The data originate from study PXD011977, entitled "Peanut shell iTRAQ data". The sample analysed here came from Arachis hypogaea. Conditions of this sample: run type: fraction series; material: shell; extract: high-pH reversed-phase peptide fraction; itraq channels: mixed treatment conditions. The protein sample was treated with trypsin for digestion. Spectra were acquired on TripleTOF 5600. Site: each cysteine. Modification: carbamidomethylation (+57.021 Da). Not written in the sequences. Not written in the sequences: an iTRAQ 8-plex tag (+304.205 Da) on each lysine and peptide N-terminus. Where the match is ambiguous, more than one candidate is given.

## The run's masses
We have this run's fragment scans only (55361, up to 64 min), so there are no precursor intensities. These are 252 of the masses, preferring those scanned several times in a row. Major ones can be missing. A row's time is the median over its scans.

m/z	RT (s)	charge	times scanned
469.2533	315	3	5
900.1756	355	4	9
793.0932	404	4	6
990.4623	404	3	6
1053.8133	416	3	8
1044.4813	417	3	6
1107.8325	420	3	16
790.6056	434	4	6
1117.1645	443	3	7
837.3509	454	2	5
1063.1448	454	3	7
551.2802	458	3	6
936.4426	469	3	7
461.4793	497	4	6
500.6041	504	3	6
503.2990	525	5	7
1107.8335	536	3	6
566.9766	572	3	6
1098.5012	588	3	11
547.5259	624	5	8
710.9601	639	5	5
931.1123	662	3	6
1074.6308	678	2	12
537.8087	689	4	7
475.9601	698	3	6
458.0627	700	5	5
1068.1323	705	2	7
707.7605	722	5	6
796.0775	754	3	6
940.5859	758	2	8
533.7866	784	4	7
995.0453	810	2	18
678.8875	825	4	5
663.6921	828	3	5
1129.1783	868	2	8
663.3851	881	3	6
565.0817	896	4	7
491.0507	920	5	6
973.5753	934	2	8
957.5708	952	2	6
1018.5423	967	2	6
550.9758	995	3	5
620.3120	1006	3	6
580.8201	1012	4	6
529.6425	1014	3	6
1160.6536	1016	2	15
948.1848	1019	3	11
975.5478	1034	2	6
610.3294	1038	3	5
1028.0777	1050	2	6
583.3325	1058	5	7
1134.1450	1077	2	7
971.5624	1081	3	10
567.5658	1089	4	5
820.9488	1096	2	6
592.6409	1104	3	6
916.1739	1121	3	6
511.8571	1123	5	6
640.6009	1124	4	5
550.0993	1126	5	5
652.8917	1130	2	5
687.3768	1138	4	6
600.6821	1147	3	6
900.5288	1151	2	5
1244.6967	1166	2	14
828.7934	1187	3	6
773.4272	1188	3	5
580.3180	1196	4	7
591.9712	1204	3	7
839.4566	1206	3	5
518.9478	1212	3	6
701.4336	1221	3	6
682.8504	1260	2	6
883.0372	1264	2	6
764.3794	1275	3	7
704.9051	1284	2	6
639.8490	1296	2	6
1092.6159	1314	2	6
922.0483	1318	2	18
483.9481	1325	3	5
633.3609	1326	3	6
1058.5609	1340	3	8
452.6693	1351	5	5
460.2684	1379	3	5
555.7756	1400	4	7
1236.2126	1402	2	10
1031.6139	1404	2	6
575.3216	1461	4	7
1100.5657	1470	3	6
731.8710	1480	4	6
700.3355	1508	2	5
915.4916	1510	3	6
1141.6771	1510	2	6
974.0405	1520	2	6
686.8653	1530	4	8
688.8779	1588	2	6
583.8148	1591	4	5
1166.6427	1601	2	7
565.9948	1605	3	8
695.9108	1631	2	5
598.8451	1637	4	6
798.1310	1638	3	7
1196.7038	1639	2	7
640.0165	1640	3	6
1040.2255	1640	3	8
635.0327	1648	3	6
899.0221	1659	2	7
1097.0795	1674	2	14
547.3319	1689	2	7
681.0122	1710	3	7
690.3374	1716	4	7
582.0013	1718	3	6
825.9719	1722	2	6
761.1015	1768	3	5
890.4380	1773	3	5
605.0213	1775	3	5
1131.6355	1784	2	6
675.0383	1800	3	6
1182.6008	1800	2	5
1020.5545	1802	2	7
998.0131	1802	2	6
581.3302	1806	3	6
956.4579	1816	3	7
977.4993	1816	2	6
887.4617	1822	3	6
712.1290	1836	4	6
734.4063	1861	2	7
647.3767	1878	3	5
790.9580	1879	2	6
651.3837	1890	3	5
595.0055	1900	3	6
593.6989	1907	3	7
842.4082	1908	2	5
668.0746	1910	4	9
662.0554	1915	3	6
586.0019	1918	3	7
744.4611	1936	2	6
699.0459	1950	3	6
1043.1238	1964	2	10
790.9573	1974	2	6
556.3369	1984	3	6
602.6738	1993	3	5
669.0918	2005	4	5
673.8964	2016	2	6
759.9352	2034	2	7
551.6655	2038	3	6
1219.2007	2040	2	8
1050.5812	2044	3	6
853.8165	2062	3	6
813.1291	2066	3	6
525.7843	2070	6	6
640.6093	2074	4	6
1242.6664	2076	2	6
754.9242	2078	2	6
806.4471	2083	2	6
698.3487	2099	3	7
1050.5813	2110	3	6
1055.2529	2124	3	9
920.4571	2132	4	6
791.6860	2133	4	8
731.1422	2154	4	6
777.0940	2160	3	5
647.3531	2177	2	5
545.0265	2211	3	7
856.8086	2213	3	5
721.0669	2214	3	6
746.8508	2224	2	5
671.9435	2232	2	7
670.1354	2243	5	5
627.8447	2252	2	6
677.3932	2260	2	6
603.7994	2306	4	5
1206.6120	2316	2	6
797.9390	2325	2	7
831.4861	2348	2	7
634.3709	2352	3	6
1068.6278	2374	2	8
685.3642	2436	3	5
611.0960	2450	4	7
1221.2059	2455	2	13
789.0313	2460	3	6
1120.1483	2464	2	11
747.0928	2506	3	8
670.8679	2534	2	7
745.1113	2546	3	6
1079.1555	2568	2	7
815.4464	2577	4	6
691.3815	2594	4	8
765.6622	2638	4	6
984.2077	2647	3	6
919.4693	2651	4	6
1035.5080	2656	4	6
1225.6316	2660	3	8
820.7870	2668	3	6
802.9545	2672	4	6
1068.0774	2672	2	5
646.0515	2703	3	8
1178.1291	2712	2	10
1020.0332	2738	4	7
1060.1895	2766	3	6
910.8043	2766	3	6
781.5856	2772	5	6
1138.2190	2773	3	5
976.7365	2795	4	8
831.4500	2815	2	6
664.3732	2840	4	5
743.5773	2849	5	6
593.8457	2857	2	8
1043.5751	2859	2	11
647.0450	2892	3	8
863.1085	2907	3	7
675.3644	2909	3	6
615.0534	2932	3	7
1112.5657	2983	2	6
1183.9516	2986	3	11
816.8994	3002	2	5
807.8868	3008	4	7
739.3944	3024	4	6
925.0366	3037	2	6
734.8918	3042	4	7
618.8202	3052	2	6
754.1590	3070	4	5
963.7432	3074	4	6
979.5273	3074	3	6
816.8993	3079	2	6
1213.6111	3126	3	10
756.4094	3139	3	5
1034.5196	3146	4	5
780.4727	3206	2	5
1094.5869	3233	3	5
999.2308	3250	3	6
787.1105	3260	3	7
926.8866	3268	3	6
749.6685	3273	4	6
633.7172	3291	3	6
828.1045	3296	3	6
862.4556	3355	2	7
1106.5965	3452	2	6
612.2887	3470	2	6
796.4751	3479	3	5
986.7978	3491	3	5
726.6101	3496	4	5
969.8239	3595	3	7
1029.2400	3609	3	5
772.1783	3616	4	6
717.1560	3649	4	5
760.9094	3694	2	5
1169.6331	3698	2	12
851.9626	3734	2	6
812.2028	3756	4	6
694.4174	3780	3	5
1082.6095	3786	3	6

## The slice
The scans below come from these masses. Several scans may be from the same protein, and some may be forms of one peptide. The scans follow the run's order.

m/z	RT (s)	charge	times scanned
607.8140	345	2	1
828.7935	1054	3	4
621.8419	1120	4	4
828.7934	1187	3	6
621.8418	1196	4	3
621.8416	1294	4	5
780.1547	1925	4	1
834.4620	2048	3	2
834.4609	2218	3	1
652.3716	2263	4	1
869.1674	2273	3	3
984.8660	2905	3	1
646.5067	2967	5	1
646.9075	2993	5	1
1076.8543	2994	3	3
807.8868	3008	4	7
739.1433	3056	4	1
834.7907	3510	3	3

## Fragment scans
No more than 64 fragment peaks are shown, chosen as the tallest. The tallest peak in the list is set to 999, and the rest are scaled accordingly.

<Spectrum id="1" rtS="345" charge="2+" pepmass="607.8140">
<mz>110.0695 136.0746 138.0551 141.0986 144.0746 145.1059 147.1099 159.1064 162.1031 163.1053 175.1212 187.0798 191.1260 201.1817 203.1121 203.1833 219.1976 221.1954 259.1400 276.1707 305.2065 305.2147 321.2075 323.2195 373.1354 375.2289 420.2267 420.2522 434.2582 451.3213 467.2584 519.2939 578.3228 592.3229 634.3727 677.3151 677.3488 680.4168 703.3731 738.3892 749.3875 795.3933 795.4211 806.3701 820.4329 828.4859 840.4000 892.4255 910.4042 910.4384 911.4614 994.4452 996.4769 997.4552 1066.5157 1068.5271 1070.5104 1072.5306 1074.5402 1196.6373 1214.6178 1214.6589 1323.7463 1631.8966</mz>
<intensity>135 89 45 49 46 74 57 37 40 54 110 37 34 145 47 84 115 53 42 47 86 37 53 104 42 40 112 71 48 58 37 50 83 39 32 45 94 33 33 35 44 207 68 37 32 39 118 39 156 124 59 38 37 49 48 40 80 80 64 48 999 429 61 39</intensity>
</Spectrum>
Ion assignments: {"175.1212": "y1", "276.1707": "y2", "738.3892": "y6", "795.3933": "y7", "420.2522": "b1", "677.3488": "b4", "840.4000": "b5", "259.1400": "y2-17", "592.3229": "y5-17", "578.3228": "a3", "136.0746": "imm. Y", "305.2147": "whole tag"}
Proposed peptide: DGEAYVTR [0.85]
From: acetate--CoA ligase (Ahy_B06g084373, A0A444YRQ3)

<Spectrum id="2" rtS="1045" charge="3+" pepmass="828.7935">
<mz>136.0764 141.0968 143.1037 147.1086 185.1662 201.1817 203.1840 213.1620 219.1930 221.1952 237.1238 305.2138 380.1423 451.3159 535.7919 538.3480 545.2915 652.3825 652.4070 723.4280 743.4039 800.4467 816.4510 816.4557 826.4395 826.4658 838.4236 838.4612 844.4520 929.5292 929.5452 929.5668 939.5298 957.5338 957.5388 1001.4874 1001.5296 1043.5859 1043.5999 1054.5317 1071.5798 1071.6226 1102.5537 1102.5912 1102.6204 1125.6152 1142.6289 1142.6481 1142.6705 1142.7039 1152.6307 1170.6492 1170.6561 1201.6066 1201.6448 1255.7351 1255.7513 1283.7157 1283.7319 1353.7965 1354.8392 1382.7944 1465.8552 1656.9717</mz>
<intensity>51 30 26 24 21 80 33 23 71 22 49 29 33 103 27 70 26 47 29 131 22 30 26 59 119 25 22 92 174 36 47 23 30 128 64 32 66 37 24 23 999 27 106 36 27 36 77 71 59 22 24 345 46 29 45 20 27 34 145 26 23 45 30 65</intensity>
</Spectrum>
Ion assignments: {"451.3159": "y1", "538.3480": "y2", "652.3825": "y3", "723.4280": "y4", "838.4612": "y5", "1001.5296": "y6", "1102.5537": "y7", "1201.6448": "y8", "743.4039": "b4", "844.4520": "b5", "957.5388": "b6", "1071.5798": "b7", "1170.6561": "b8", "1283.7319": "b9", "1382.7944": "b10", "826.4395": "b5-18", "939.5298": "b6-18", "1152.6307": "b8-18", "1465.8552": "b11-18", "816.4557": "a5", "929.5452": "a6", "1043.5859": "a7", "1142.6481": "a8", "1255.7351": "a9", "380.1423": "internal-TYD", "136.0764": "imm. Y", "305.2138": "whole tag"}
Proposed peptide: RN(-nh3)GQTLNVLVTYDANSK [0.45] or RNGQ(-nh3)TLNVLVTYDANSK [0.30]
Too few site-determining ions to place the modification firmly.
From: Mannose/glucose-binding lectin (B4UWC8), if the peptide is right

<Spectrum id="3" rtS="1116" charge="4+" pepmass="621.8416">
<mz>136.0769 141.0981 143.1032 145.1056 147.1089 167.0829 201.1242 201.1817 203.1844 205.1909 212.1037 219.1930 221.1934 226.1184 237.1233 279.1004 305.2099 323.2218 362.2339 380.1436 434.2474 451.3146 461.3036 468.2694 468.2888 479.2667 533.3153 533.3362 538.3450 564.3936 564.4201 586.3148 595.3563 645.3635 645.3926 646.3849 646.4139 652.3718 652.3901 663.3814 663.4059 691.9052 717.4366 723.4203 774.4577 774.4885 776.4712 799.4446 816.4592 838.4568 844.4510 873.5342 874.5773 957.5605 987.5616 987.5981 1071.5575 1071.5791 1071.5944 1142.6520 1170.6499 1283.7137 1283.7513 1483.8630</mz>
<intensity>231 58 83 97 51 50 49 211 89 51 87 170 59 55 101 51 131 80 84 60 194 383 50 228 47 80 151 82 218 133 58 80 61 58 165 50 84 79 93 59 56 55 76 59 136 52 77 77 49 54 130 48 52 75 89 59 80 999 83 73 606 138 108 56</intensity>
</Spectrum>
Ion assignments: {"451.3146": "y1", "538.3450": "y2", "652.3901": "y3", "723.4203": "y4", "838.4568": "y5", "844.4510": "b5", "957.5605": "b6", "479.2667": "b6^2", "1071.5791": "b7", "1170.6499": "b8", "1283.7513": "b9", "691.9052": "b10^2", "1483.8630": "b11", "816.4592": "a5", "1142.6520": "a8", "201.1242": "internal-VT", "380.1436": "internal-TYD", "136.0769": "imm. Y", "305.2099": "whole tag"}
Proposed peptide: RN(-nh3)GQTLNVLVTYDANSK [0.40] or RNGQ(-nh3)TLNVLVTYDANSK [0.25] or RNGQTLN(-nh3)VLVTYDANSK [0.05]
Too few site-determining ions to place the modification firmly.
From: Mannose/glucose-binding lectin (B4UWC8), if the peptide is right

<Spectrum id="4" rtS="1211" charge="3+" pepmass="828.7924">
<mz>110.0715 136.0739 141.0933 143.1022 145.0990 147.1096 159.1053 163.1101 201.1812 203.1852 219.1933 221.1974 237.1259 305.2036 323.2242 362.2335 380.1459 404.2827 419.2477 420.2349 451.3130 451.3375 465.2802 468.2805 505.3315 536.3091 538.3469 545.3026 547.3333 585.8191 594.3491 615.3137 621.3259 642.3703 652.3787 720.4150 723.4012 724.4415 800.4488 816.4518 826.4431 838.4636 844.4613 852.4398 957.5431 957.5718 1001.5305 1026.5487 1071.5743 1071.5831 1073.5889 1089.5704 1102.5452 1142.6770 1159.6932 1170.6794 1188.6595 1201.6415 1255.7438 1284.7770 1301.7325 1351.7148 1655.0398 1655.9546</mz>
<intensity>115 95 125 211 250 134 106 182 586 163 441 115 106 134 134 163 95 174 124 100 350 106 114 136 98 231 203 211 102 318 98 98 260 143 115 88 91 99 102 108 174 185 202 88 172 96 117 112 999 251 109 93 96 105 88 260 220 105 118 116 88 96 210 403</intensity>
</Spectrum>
Ion assignments: {"451.3130": "y1", "538.3469": "y2", "838.4636": "y5", "1001.5305": "y6", "1201.6415": "y8", "844.4613": "b5", "957.5431": "b6", "1071.5831": "b7", "585.8191": "b8^2", "642.3703": "b9^2", "826.4431": "b5-18", "380.1459": "internal-TYD", "136.0739": "imm. Y"}
Proposed peptide: RN(-nh3)GQTLNVLVTYDANSK [0.45] or RNGQ(-nh3)TLNVLVTYDANSK [0.25]
Too few site-determining ions to place the modification firmly.
From: Mannose/glucose-binding lectin (B4UWC8), if the peptide is right

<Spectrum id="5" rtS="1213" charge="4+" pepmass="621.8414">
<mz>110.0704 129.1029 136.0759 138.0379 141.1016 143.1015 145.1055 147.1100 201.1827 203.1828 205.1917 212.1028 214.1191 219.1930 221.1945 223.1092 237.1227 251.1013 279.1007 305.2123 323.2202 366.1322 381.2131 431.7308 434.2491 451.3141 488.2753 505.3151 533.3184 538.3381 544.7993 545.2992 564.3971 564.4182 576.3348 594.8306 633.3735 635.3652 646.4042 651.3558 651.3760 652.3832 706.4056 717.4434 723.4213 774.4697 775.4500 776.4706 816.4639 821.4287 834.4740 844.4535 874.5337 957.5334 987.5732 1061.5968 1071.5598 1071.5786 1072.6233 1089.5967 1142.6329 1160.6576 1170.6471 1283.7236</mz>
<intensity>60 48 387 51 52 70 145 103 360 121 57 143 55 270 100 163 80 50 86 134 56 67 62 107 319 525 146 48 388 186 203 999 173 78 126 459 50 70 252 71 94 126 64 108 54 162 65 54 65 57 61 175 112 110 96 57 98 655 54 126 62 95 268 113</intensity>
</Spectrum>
Ion assignments: {"451.3141": "y1", "538.3381": "y2", "652.3832": "y3", "723.4213": "y4", "844.4535": "b5", "957.5334": "b6", "1071.5786": "b7", "1170.6471": "b8", "1283.7236": "b9", "635.3652": "y3-17", "706.4056": "y4-17", "821.4287": "y5-17", "633.3735": "b9-18^2", "136.0759": "imm. Y", "305.2123": "whole tag"}
Proposed peptide: RN(-nh3)GQTLNVLVTYDANSK [0.40] or RNGQ(-nh3)TLNVLVTYDANSK [0.25] or RNGQTLN(-nh3)VLVTYDANSK [0.05]
Too few site-determining ions to place the modification firmly.
From: Mannose/glucose-binding lectin (B4UWC8), if the peptide is right

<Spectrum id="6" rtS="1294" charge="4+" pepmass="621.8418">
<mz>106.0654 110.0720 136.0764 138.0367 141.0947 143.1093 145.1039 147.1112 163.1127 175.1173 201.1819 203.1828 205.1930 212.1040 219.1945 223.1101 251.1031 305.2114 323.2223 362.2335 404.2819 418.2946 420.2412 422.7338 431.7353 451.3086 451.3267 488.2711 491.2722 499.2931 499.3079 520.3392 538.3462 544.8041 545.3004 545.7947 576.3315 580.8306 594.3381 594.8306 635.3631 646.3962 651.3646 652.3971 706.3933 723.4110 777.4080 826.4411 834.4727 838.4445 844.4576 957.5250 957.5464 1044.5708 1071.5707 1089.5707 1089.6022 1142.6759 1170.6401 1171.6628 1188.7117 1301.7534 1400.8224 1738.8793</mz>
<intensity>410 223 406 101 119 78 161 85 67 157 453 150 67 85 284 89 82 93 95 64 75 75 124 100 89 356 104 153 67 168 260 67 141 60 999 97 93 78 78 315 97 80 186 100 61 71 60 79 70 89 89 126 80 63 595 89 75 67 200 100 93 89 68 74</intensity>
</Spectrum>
Ion assignments: nothing assigned
Proposed peptide: unidentified

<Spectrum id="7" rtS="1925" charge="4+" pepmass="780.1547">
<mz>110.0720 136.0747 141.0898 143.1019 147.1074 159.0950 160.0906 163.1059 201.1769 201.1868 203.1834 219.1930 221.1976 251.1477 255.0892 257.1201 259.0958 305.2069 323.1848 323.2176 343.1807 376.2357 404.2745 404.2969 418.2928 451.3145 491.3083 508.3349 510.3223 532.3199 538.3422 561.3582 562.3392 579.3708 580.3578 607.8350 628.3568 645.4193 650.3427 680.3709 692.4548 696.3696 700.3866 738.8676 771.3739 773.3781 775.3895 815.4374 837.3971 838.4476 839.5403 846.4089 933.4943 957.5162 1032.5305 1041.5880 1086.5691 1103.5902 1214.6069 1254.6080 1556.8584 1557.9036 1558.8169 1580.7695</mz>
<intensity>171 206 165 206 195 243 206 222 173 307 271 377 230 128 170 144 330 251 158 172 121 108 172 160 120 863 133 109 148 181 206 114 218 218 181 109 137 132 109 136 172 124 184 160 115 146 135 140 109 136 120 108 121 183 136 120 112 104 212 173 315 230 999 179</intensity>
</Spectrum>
Ion assignments: {"451.3145": "y1", "579.3708": "y2", "692.4548": "y3", "839.5403": "y4", "1041.5880": "y6", "404.2745": "b1", "491.3083": "b2", "628.3568": "b3", "957.5162": "b6", "1086.5691": "b7", "1214.6069": "b8", "738.8676": "b10^2", "846.4089": "b12^2", "561.3582": "y2-18", "562.3392": "y2-17", "773.3781": "b11-18^2", "837.3971": "b12-18^2", "110.0720": "imm. H"}
Proposed peptide: VSHLTDEQFDSQISNASDFIQK [0.99]
From: Phagocyte signaling-impaired protein (Ahy_B07g087114, A0A444YB92)

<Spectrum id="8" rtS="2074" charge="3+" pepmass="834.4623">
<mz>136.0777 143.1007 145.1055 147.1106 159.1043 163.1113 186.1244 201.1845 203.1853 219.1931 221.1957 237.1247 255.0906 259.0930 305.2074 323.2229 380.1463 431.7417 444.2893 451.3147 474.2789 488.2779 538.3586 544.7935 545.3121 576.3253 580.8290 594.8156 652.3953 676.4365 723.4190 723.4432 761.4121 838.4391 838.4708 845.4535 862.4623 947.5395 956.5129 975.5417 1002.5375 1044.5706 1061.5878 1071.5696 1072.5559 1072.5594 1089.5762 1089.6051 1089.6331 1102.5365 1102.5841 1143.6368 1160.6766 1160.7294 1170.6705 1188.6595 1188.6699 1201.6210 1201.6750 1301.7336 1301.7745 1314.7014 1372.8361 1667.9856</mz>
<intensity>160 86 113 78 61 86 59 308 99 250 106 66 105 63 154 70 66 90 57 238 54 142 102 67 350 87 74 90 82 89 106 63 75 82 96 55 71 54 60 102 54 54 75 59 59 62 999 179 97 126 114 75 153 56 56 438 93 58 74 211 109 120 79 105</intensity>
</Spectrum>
Ion assignments: {"451.3147": "y1", "538.3586": "y2", "652.3953": "y3", "723.4190": "y4", "838.4708": "y5", "1102.5841": "y7", "1201.6210": "y8", "1314.7014": "y9", "1071.5696": "b7-17", "1170.6705": "b8-17", "136.0777": "imm. Y"}
Proposed peptide: RNGQTLNVLVTYDANSK [0.99]
From: Mannose/glucose-binding lectin (B4UWC8)

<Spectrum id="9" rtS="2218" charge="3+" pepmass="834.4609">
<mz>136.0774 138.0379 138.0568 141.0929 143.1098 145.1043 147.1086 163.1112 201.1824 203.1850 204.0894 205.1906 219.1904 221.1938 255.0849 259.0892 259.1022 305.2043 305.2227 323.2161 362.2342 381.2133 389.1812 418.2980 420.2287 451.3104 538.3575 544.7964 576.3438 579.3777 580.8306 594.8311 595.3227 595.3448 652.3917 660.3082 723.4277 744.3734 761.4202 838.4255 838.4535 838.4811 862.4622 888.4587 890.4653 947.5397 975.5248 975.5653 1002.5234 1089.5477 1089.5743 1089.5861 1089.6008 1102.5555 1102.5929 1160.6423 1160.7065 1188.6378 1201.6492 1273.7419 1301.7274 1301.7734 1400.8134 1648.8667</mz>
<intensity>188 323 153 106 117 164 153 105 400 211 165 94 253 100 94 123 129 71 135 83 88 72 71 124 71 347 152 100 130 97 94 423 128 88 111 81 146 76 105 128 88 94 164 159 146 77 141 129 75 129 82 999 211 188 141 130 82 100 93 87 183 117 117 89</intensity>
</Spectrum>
Same precursor as scan 8, but 2 min later. Recurring here: scan 8's y1, y2, y3, y4 and y5.
Ion assignments: {"451.3104": "y1", "538.3575": "y2", "652.3917": "y3", "723.4277": "y4", "838.4535": "y5", "1102.5555": "y7", "1201.6492": "y8", "136.0774": "imm. Y"}
Proposed peptide: RNGQTLNVLVTYDANSK [0.90]
From: Mannose/glucose-binding lectin (B4UWC8)

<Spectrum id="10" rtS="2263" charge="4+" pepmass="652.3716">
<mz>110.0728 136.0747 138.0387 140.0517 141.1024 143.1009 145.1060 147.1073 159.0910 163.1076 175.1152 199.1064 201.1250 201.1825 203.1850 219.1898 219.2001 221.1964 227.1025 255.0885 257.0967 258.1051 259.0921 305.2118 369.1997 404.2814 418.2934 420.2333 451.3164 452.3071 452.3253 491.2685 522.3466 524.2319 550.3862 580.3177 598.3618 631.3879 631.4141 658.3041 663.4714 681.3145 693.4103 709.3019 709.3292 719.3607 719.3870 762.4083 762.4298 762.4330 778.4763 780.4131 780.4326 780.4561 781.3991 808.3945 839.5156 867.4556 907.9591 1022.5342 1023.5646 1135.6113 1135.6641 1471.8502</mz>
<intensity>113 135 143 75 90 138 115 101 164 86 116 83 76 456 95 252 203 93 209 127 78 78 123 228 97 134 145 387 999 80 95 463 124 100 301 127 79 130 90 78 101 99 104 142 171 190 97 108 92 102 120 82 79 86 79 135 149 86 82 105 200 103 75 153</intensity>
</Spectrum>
Ion assignments: {"451.3164": "y1", "550.3862": "y2", "663.4714": "y3", "1471.8502": "y11", "580.3177": "b3", "693.4103": "b4", "780.4326": "b5", "1135.6641": "b8", "762.4298": "b5-18", "524.2319": "internal-PPEAE", "305.2118": "whole tag"}
Proposed peptide: SSTISLELPPEAEN(deam)AVLVK [0.50] or SSTISLELPPEAENAVLVK with an M+1 precursor [0.40]
A deamidated peptide is hard to tell from a heavier isotope of the unmodified one.
From: 2-alkenal reductase (NADP(+)-dependent) (Ahy_B09g099644, A0A444XUB9)

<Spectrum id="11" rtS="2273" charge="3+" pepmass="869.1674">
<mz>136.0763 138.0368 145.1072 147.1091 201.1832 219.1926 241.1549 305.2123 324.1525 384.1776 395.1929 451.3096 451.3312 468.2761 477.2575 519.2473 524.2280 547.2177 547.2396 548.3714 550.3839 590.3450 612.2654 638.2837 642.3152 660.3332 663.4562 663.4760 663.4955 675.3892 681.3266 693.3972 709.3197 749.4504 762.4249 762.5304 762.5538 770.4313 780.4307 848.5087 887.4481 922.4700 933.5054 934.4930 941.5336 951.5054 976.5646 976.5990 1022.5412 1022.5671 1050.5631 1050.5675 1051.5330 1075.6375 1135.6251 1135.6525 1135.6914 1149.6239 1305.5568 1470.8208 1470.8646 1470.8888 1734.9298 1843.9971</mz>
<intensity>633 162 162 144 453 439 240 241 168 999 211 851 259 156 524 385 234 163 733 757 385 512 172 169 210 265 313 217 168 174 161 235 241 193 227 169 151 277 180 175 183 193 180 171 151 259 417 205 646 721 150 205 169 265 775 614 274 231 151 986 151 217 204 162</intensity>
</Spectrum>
Ion assignments: {"451.3096": "y1", "550.3839": "y2", "663.4760": "y3", "762.5304": "y4", "1470.8646": "y11", "693.3972": "b4", "780.4307": "b5", "1022.5671": "b7", "1135.6525": "b8", "675.3892": "b4-18", "762.4249": "b5-18", "305.2123": "whole tag"}
Proposed peptide: SSTISLELPPEAENAVLVK [0.90]
From: 2-alkenal reductase (NADP(+)-dependent) (Ahy_B09g099644, A0A444XUB9)

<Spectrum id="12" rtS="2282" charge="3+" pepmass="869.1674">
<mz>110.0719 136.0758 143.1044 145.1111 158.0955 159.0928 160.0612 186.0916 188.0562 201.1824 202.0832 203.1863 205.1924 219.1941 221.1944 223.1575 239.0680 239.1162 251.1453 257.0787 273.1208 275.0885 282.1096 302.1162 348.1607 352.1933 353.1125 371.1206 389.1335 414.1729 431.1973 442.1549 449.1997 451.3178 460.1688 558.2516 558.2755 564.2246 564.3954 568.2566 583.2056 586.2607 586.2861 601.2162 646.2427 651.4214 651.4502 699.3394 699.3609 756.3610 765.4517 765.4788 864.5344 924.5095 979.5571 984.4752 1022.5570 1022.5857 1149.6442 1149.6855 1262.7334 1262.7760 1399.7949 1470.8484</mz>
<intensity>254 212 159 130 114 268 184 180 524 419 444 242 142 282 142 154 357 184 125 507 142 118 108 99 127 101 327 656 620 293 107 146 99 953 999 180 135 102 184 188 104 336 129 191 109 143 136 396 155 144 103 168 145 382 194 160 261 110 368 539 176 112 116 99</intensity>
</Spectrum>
Same precursor as scan 11 and at about the same time. Shared peaks include that scan's b7, y1 and y11.
Ion assignments: {"451.3178": "y1", "1470.8484": "y11", "1022.5570": "b7"}
Proposed peptide: SSTISLELPPEAENAVLVK [0.60] or ASSPPTIEKTRRPPSESR with an M+1 precursor [0.10]
Different peptides fit this precursor.
From: 2-alkenal reductase (NADP(+)-dependent) (Ahy_B09g099644, A0A444XUB9), if the peptide is right

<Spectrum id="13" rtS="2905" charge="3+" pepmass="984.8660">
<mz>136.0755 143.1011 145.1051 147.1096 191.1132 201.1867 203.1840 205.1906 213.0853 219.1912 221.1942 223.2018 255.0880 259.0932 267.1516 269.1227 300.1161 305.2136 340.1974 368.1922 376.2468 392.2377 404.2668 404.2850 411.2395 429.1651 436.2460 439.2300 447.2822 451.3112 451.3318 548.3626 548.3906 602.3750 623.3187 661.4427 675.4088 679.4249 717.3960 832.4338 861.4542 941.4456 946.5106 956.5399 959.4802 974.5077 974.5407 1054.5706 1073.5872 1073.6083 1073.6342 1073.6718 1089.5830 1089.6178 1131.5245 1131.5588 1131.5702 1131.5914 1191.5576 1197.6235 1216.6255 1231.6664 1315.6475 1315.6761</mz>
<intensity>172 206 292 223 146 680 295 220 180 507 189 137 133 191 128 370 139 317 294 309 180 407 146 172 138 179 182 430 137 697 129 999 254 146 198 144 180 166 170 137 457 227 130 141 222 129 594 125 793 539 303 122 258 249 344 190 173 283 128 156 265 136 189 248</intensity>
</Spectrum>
Ion assignments: {"451.3112": "y1", "548.3626": "y2", "661.4427": "y3", "392.2377": "b1", "959.4802": "b7", "1131.5588": "b9", "1315.6761": "b11", "974.5407": "y6-17"}
Proposed peptide: SPNDIGADGIAFFIAAPDSQIPK [0.90]
From: Mannose/glucose-binding lectin (B4UWC8)

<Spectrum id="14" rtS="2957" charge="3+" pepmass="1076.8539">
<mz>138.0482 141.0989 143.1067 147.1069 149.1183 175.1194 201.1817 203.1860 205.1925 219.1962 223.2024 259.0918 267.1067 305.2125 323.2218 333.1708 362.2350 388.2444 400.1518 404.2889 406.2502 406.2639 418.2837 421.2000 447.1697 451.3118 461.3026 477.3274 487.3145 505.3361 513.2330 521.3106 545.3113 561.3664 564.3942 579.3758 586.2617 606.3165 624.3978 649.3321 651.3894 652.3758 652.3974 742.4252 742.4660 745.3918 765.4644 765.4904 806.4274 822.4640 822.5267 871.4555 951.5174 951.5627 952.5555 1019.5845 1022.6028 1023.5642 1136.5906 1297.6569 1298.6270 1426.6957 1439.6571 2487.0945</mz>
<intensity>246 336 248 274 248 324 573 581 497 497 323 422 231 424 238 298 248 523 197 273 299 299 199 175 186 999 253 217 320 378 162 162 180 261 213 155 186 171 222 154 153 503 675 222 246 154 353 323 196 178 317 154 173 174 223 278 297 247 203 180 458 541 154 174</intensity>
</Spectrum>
Ion assignments: {"451.3118": "y1", "579.3758": "y2", "406.2639": "b1", "505.3361": "b2", "652.3974": "b3", "765.4904": "b4", "822.5267": "b5", "951.5627": "b6", "1022.6028": "b7", "1297.6569": "b9", "1426.6957": "b10", "2487.0945": "b19", "487.3145": "b2-18", "477.3274": "a2", "624.3978": "a3"}
Proposed peptide: TVFLGEACDELGGMFCEHEYQK [0.99]
From: Light-regulated protein (Ahy_A06g029487, A0A445CTC5)

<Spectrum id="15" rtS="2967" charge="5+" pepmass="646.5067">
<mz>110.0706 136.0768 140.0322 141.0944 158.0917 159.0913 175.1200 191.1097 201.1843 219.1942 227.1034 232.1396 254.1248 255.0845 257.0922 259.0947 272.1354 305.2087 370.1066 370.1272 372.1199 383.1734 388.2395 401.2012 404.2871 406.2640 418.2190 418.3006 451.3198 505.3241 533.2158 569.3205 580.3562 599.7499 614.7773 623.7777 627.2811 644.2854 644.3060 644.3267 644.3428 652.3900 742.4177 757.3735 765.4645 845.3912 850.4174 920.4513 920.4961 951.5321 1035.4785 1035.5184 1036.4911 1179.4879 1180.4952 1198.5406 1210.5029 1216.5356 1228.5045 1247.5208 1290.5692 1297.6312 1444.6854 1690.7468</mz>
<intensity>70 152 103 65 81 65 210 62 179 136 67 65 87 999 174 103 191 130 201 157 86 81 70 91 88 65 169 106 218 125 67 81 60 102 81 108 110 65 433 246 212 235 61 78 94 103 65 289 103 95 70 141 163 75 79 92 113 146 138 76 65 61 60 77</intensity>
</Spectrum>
The same neutral mass as scan 14, at another charge and at about the same time. Shared peaks include scan 14's b1, b2, b3, b9 and y1.
Ion assignments: {"451.3198": "y1", "1444.6854": "y8", "845.3912": "y11^2", "406.2640": "b1", "505.3241": "b2", "652.3900": "b3", "951.5321": "b6", "1297.6312": "b9", "110.0706": "imm. H", "136.0768": "imm. Y"}
Proposed peptide: TVFLGEACDELGGMFCEHEYQK [0.90]
From: Light-regulated protein (Ahy_A06g029487, A0A445CTC5)

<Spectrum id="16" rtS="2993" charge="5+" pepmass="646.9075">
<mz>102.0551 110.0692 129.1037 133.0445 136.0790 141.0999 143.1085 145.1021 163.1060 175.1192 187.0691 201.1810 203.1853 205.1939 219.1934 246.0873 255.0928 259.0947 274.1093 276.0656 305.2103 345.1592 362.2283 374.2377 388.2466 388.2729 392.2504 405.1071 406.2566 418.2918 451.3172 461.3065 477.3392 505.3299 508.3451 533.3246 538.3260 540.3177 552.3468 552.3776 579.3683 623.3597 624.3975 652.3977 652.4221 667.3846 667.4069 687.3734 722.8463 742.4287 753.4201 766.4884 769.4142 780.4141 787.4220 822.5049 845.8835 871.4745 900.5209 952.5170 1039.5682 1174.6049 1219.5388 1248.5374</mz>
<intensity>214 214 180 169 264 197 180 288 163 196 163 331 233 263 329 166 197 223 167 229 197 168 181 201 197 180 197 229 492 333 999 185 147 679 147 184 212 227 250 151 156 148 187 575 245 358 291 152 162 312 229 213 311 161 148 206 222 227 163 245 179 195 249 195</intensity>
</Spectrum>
Ion assignments: {"451.3172": "y1", "579.3683": "y2", "742.4287": "y3", "871.4745": "y4", "722.8463": "y8^2", "406.2566": "b1", "505.3299": "b2", "652.3977": "b3", "822.5049": "b5", "477.3392": "a2", "624.3975": "a3", "405.1071": "internal-CDE", "102.0551": "imm. E", "110.0692": "imm. H", "133.0445": "imm. C(cam)", "305.2103": "whole tag"}
Proposed peptide: TVFLGEACDELGGMFCEHEYQK with an M+2 precursor [0.90]
From: Light-regulated protein (Ahy_A06g029487, A0A445CTC5)

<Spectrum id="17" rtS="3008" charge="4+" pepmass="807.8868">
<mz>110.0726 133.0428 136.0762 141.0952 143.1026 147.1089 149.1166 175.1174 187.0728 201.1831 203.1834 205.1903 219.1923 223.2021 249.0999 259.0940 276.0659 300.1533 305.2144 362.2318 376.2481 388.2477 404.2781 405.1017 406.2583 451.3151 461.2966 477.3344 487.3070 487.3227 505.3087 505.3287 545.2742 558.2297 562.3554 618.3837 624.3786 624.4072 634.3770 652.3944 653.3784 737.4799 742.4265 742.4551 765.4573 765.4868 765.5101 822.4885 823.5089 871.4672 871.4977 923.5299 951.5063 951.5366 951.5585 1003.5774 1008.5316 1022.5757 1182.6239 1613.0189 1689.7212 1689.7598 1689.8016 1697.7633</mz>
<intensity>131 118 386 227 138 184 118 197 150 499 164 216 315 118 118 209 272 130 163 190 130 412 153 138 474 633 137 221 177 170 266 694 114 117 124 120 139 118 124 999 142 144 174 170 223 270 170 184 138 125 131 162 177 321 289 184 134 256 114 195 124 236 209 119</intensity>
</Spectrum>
Same neutral mass as scan 15, at another charge. Shared peaks include scan 15's b1, b2, b3, b6 and y1.
Ion assignments: {"451.3151": "y1", "742.4265": "y3", "871.4977": "y4", "1008.5316": "y5", "1689.7598": "y11", "406.2583": "b1", "505.3287": "b2", "652.3944": "b3", "765.4868": "b4", "822.4885": "b5", "951.5366": "b6", "1022.5757": "b7", "1182.6239": "b8", "562.3554": "y2-17", "487.3227": "b2-18", "634.3770": "b3-18", "477.3344": "a2", "624.4072": "a3", "737.4799": "a4", "276.0659": "internal-CD", "300.1533": "internal-LGE", "558.2297": "internal-HEYQ", "110.0726": "imm. H", "133.0428": "imm. C(cam)", "136.0762": "imm. Y"}
Proposed peptide: TVFLGEACDELGGMFCEHEYQK [0.99]
From: Light-regulated protein (Ahy_A06g029487, A0A445CTC5)

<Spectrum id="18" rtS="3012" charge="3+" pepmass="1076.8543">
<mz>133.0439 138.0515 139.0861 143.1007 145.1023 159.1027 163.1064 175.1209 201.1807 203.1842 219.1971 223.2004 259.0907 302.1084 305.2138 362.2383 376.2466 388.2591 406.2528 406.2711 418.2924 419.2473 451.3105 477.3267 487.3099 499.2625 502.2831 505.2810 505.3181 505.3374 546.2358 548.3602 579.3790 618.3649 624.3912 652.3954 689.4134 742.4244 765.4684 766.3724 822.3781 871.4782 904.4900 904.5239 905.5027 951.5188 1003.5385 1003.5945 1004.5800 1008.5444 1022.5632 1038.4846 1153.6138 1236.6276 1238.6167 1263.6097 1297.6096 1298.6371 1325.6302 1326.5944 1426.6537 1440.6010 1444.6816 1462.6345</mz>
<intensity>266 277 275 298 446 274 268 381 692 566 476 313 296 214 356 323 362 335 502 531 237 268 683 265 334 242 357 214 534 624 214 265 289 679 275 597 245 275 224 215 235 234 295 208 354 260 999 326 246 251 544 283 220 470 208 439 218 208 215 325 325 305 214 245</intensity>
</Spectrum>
Same precursor as scan 14. Shared peaks include scan 14's b1, b2, b3, y1 and y2.
Ion assignments: {"451.3105": "y1", "579.3790": "y2", "871.4782": "y4", "1008.5444": "y5", "1297.6096": "y7", "1444.6816": "y8", "406.2528": "b1", "505.3374": "b2", "652.3954": "b3", "765.4684": "b4", "1022.5632": "b7", "1426.6537": "y8-18", "487.3099": "b2-18", "1004.5800": "b7-18", "477.3267": "a2", "624.3912": "a3", "133.0439": "imm. C(cam)", "305.2138": "whole tag"}
Proposed peptide: TVFLGEACDELGGMFCEHEYQK [0.99]
From: Light-regulated protein (Ahy_A06g029487, A0A445CTC5)

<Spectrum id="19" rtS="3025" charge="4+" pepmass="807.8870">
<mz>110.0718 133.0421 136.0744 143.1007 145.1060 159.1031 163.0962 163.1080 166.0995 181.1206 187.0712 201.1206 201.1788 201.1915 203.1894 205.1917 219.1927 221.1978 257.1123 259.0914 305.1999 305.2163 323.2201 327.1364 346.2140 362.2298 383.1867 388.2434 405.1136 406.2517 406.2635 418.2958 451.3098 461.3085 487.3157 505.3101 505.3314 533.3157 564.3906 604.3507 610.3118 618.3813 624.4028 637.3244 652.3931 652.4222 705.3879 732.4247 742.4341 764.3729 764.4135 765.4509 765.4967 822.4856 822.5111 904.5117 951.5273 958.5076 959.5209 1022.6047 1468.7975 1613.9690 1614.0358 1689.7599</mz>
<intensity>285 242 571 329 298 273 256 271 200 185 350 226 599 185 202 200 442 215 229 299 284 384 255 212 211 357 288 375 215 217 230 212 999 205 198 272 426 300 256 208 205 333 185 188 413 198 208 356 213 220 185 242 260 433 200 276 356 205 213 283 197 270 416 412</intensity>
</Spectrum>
Same precursor as scan 17 and at about the same time. Recurring here: scan 17's b1, b2, b3, b6, y1, y3 and y11.
Ion assignments: {"451.3098": "y1", "742.4341": "y3", "1689.7599": "y11", "406.2635": "b1", "505.3314": "b2", "652.3931": "b3", "822.5111": "b5", "951.5273": "b6", "487.3157": "b2-18", "624.4028": "a3", "110.0718": "imm. H", "133.0421": "imm. C(cam)", "136.0744": "imm. Y"}
Proposed peptide: TVFLGEACDELGGMFCEHEYQK [0.90]
From: Light-regulated protein (Ahy_A06g029487, A0A445CTC5)

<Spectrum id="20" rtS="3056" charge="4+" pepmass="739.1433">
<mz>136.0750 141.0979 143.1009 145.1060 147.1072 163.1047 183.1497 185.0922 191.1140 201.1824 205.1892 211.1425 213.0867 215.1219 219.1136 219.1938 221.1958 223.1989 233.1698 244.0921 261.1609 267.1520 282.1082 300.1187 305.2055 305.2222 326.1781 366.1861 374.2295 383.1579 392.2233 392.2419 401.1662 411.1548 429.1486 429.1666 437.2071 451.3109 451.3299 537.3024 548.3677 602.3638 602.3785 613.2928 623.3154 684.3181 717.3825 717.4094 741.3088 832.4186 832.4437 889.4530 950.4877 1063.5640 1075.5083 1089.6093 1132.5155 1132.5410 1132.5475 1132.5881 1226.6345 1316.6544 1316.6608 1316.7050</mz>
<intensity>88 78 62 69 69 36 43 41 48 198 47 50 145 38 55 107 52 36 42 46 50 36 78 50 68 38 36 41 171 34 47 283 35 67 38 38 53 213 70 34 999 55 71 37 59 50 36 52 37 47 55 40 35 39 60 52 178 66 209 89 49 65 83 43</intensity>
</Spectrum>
Against scan 13, this peptide measures about 0.97 Da heavier. The peaks in common include scan 13's b1, y1 and y2. Moved by the same mass: that scan's b9 to 1132.5410, b11 to 1316.6608.
Ion assignments: {"451.3109": "y1", "548.3677": "y2", "392.2419": "b1", "832.4437": "b5", "889.4530": "b6", "1075.5083": "b8", "1132.5410": "b9", "1316.6608": "b11", "244.0921": "internal-GAD", "282.1082": "internal-PDS-18", "300.1187": "internal-PDS", "401.1662": "internal-N(deam)DIG"}
Proposed peptide: SPN(deam)DIGADGIAFFIAAPDSQIPK [0.85]
From: Mannose/glucose-binding lectin (B4UWC8)

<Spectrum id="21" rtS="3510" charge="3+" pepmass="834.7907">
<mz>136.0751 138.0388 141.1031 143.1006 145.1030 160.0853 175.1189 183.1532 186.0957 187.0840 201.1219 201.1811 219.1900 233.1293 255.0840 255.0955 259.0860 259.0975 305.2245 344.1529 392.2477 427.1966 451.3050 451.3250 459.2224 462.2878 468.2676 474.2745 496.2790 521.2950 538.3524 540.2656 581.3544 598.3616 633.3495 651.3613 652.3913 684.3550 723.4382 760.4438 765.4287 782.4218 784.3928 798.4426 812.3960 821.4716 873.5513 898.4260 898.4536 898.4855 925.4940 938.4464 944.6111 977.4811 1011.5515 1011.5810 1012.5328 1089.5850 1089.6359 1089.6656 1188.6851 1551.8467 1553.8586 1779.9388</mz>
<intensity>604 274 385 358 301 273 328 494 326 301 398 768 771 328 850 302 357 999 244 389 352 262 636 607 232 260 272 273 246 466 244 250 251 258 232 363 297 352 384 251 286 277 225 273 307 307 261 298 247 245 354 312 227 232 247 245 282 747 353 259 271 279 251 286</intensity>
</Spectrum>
Ion assignments: {"451.3250": "y1", "538.3524": "y2", "652.3913": "y3", "723.4382": "y4", "633.3495": "b3", "1089.5850": "b7", "1188.6851": "b8", "1779.9388": "b13", "1012.5328": "y16-18^2", "136.0751": "imm. Y"}
Proposed peptide: RDGQTLNVLVTYDANSK [0.25] or RNGQTLN(deam)VLVTYDANSK [0.15]
Different peptides fit this precursor.
From: Legume lectin domain-containing protein (Ahy_A09g041438, A0A445BCR7), if the peptide is right

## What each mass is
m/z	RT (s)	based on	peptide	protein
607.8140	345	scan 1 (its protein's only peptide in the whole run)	DGEAYVTR	acetate--CoA ligase (A0A444YRQ3) (rests on one peptide)
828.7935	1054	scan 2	RN(-nh3)GQTLNVLVTYDANSK (only a guess)	Mannose/glucose-binding lectin (B4UWC8), if the peptide is right
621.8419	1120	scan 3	RN(-nh3)GQTLNVLVTYDANSK (only a guess)	Mannose/glucose-binding lectin (B4UWC8), if the peptide is right
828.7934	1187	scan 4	RN(-nh3)GQTLNVLVTYDANSK (only a guess)	Mannose/glucose-binding lectin (B4UWC8), if the peptide is right
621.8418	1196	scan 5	RN(-nh3)GQTLNVLVTYDANSK (only a guess)	Mannose/glucose-binding lectin (B4UWC8), if the peptide is right
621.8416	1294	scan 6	no label	-
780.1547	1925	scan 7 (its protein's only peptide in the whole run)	VSHLTDEQFDSQISNASDFIQK	Phagocyte signaling-impaired protein (A0A444YB92) (rests on one peptide)
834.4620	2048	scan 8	RNGQTLNVLVTYDANSK	Mannose/glucose-binding lectin (B4UWC8)
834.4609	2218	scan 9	RNGQTLNVLVTYDANSK	Mannose/glucose-binding lectin (B4UWC8)
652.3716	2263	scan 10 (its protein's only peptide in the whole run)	SSTISLELPPEAEN(deam)AVLVK (uncertain)	2-alkenal reductase (NADP(+)-dependent) (A0A444XUB9) (rests on one peptide)
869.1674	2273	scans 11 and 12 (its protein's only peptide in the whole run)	SSTISLELPPEAENAVLVK	2-alkenal reductase (NADP(+)-dependent) (A0A444XUB9) (rests on one peptide)
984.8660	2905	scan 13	SPNDIGADGIAFFIAAPDSQIPK	Mannose/glucose-binding lectin (B4UWC8)
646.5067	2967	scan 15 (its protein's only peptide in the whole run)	TVFLGEACDELGGMFCEHEYQK	Light-regulated protein (A0A445CTC5) (rests on one peptide)
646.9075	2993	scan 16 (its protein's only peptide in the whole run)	TVFLGEACDELGGMFCEHEYQK with an M+2 precursor	Light-regulated protein (A0A445CTC5) (rests on one peptide)
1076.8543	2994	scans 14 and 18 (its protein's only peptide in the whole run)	TVFLGEACDELGGMFCEHEYQK	Light-regulated protein (A0A445CTC5) (rests on one peptide)
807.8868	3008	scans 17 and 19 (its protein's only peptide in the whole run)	TVFLGEACDELGGMFCEHEYQK	Light-regulated protein (A0A445CTC5) (rests on one peptide)
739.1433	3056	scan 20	SPN(deam)DIGADGIAFFIAAPDSQIPK	Mannose/glucose-binding lectin (B4UWC8)
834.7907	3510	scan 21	RDGQTLNVLVTYDANSK (only a guess)	Legume lectin domain-containing protein (A0A445BCR7), if the peptide is right

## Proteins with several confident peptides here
- Scans 8, 9, 13 and 20: 2 peptides of Mannose/glucose-binding lectin (B4UWC8). These scans cover residues 107-129 and 193-209 of its 242 residues. Scans 2, 3, 4 and 5 may belong here too.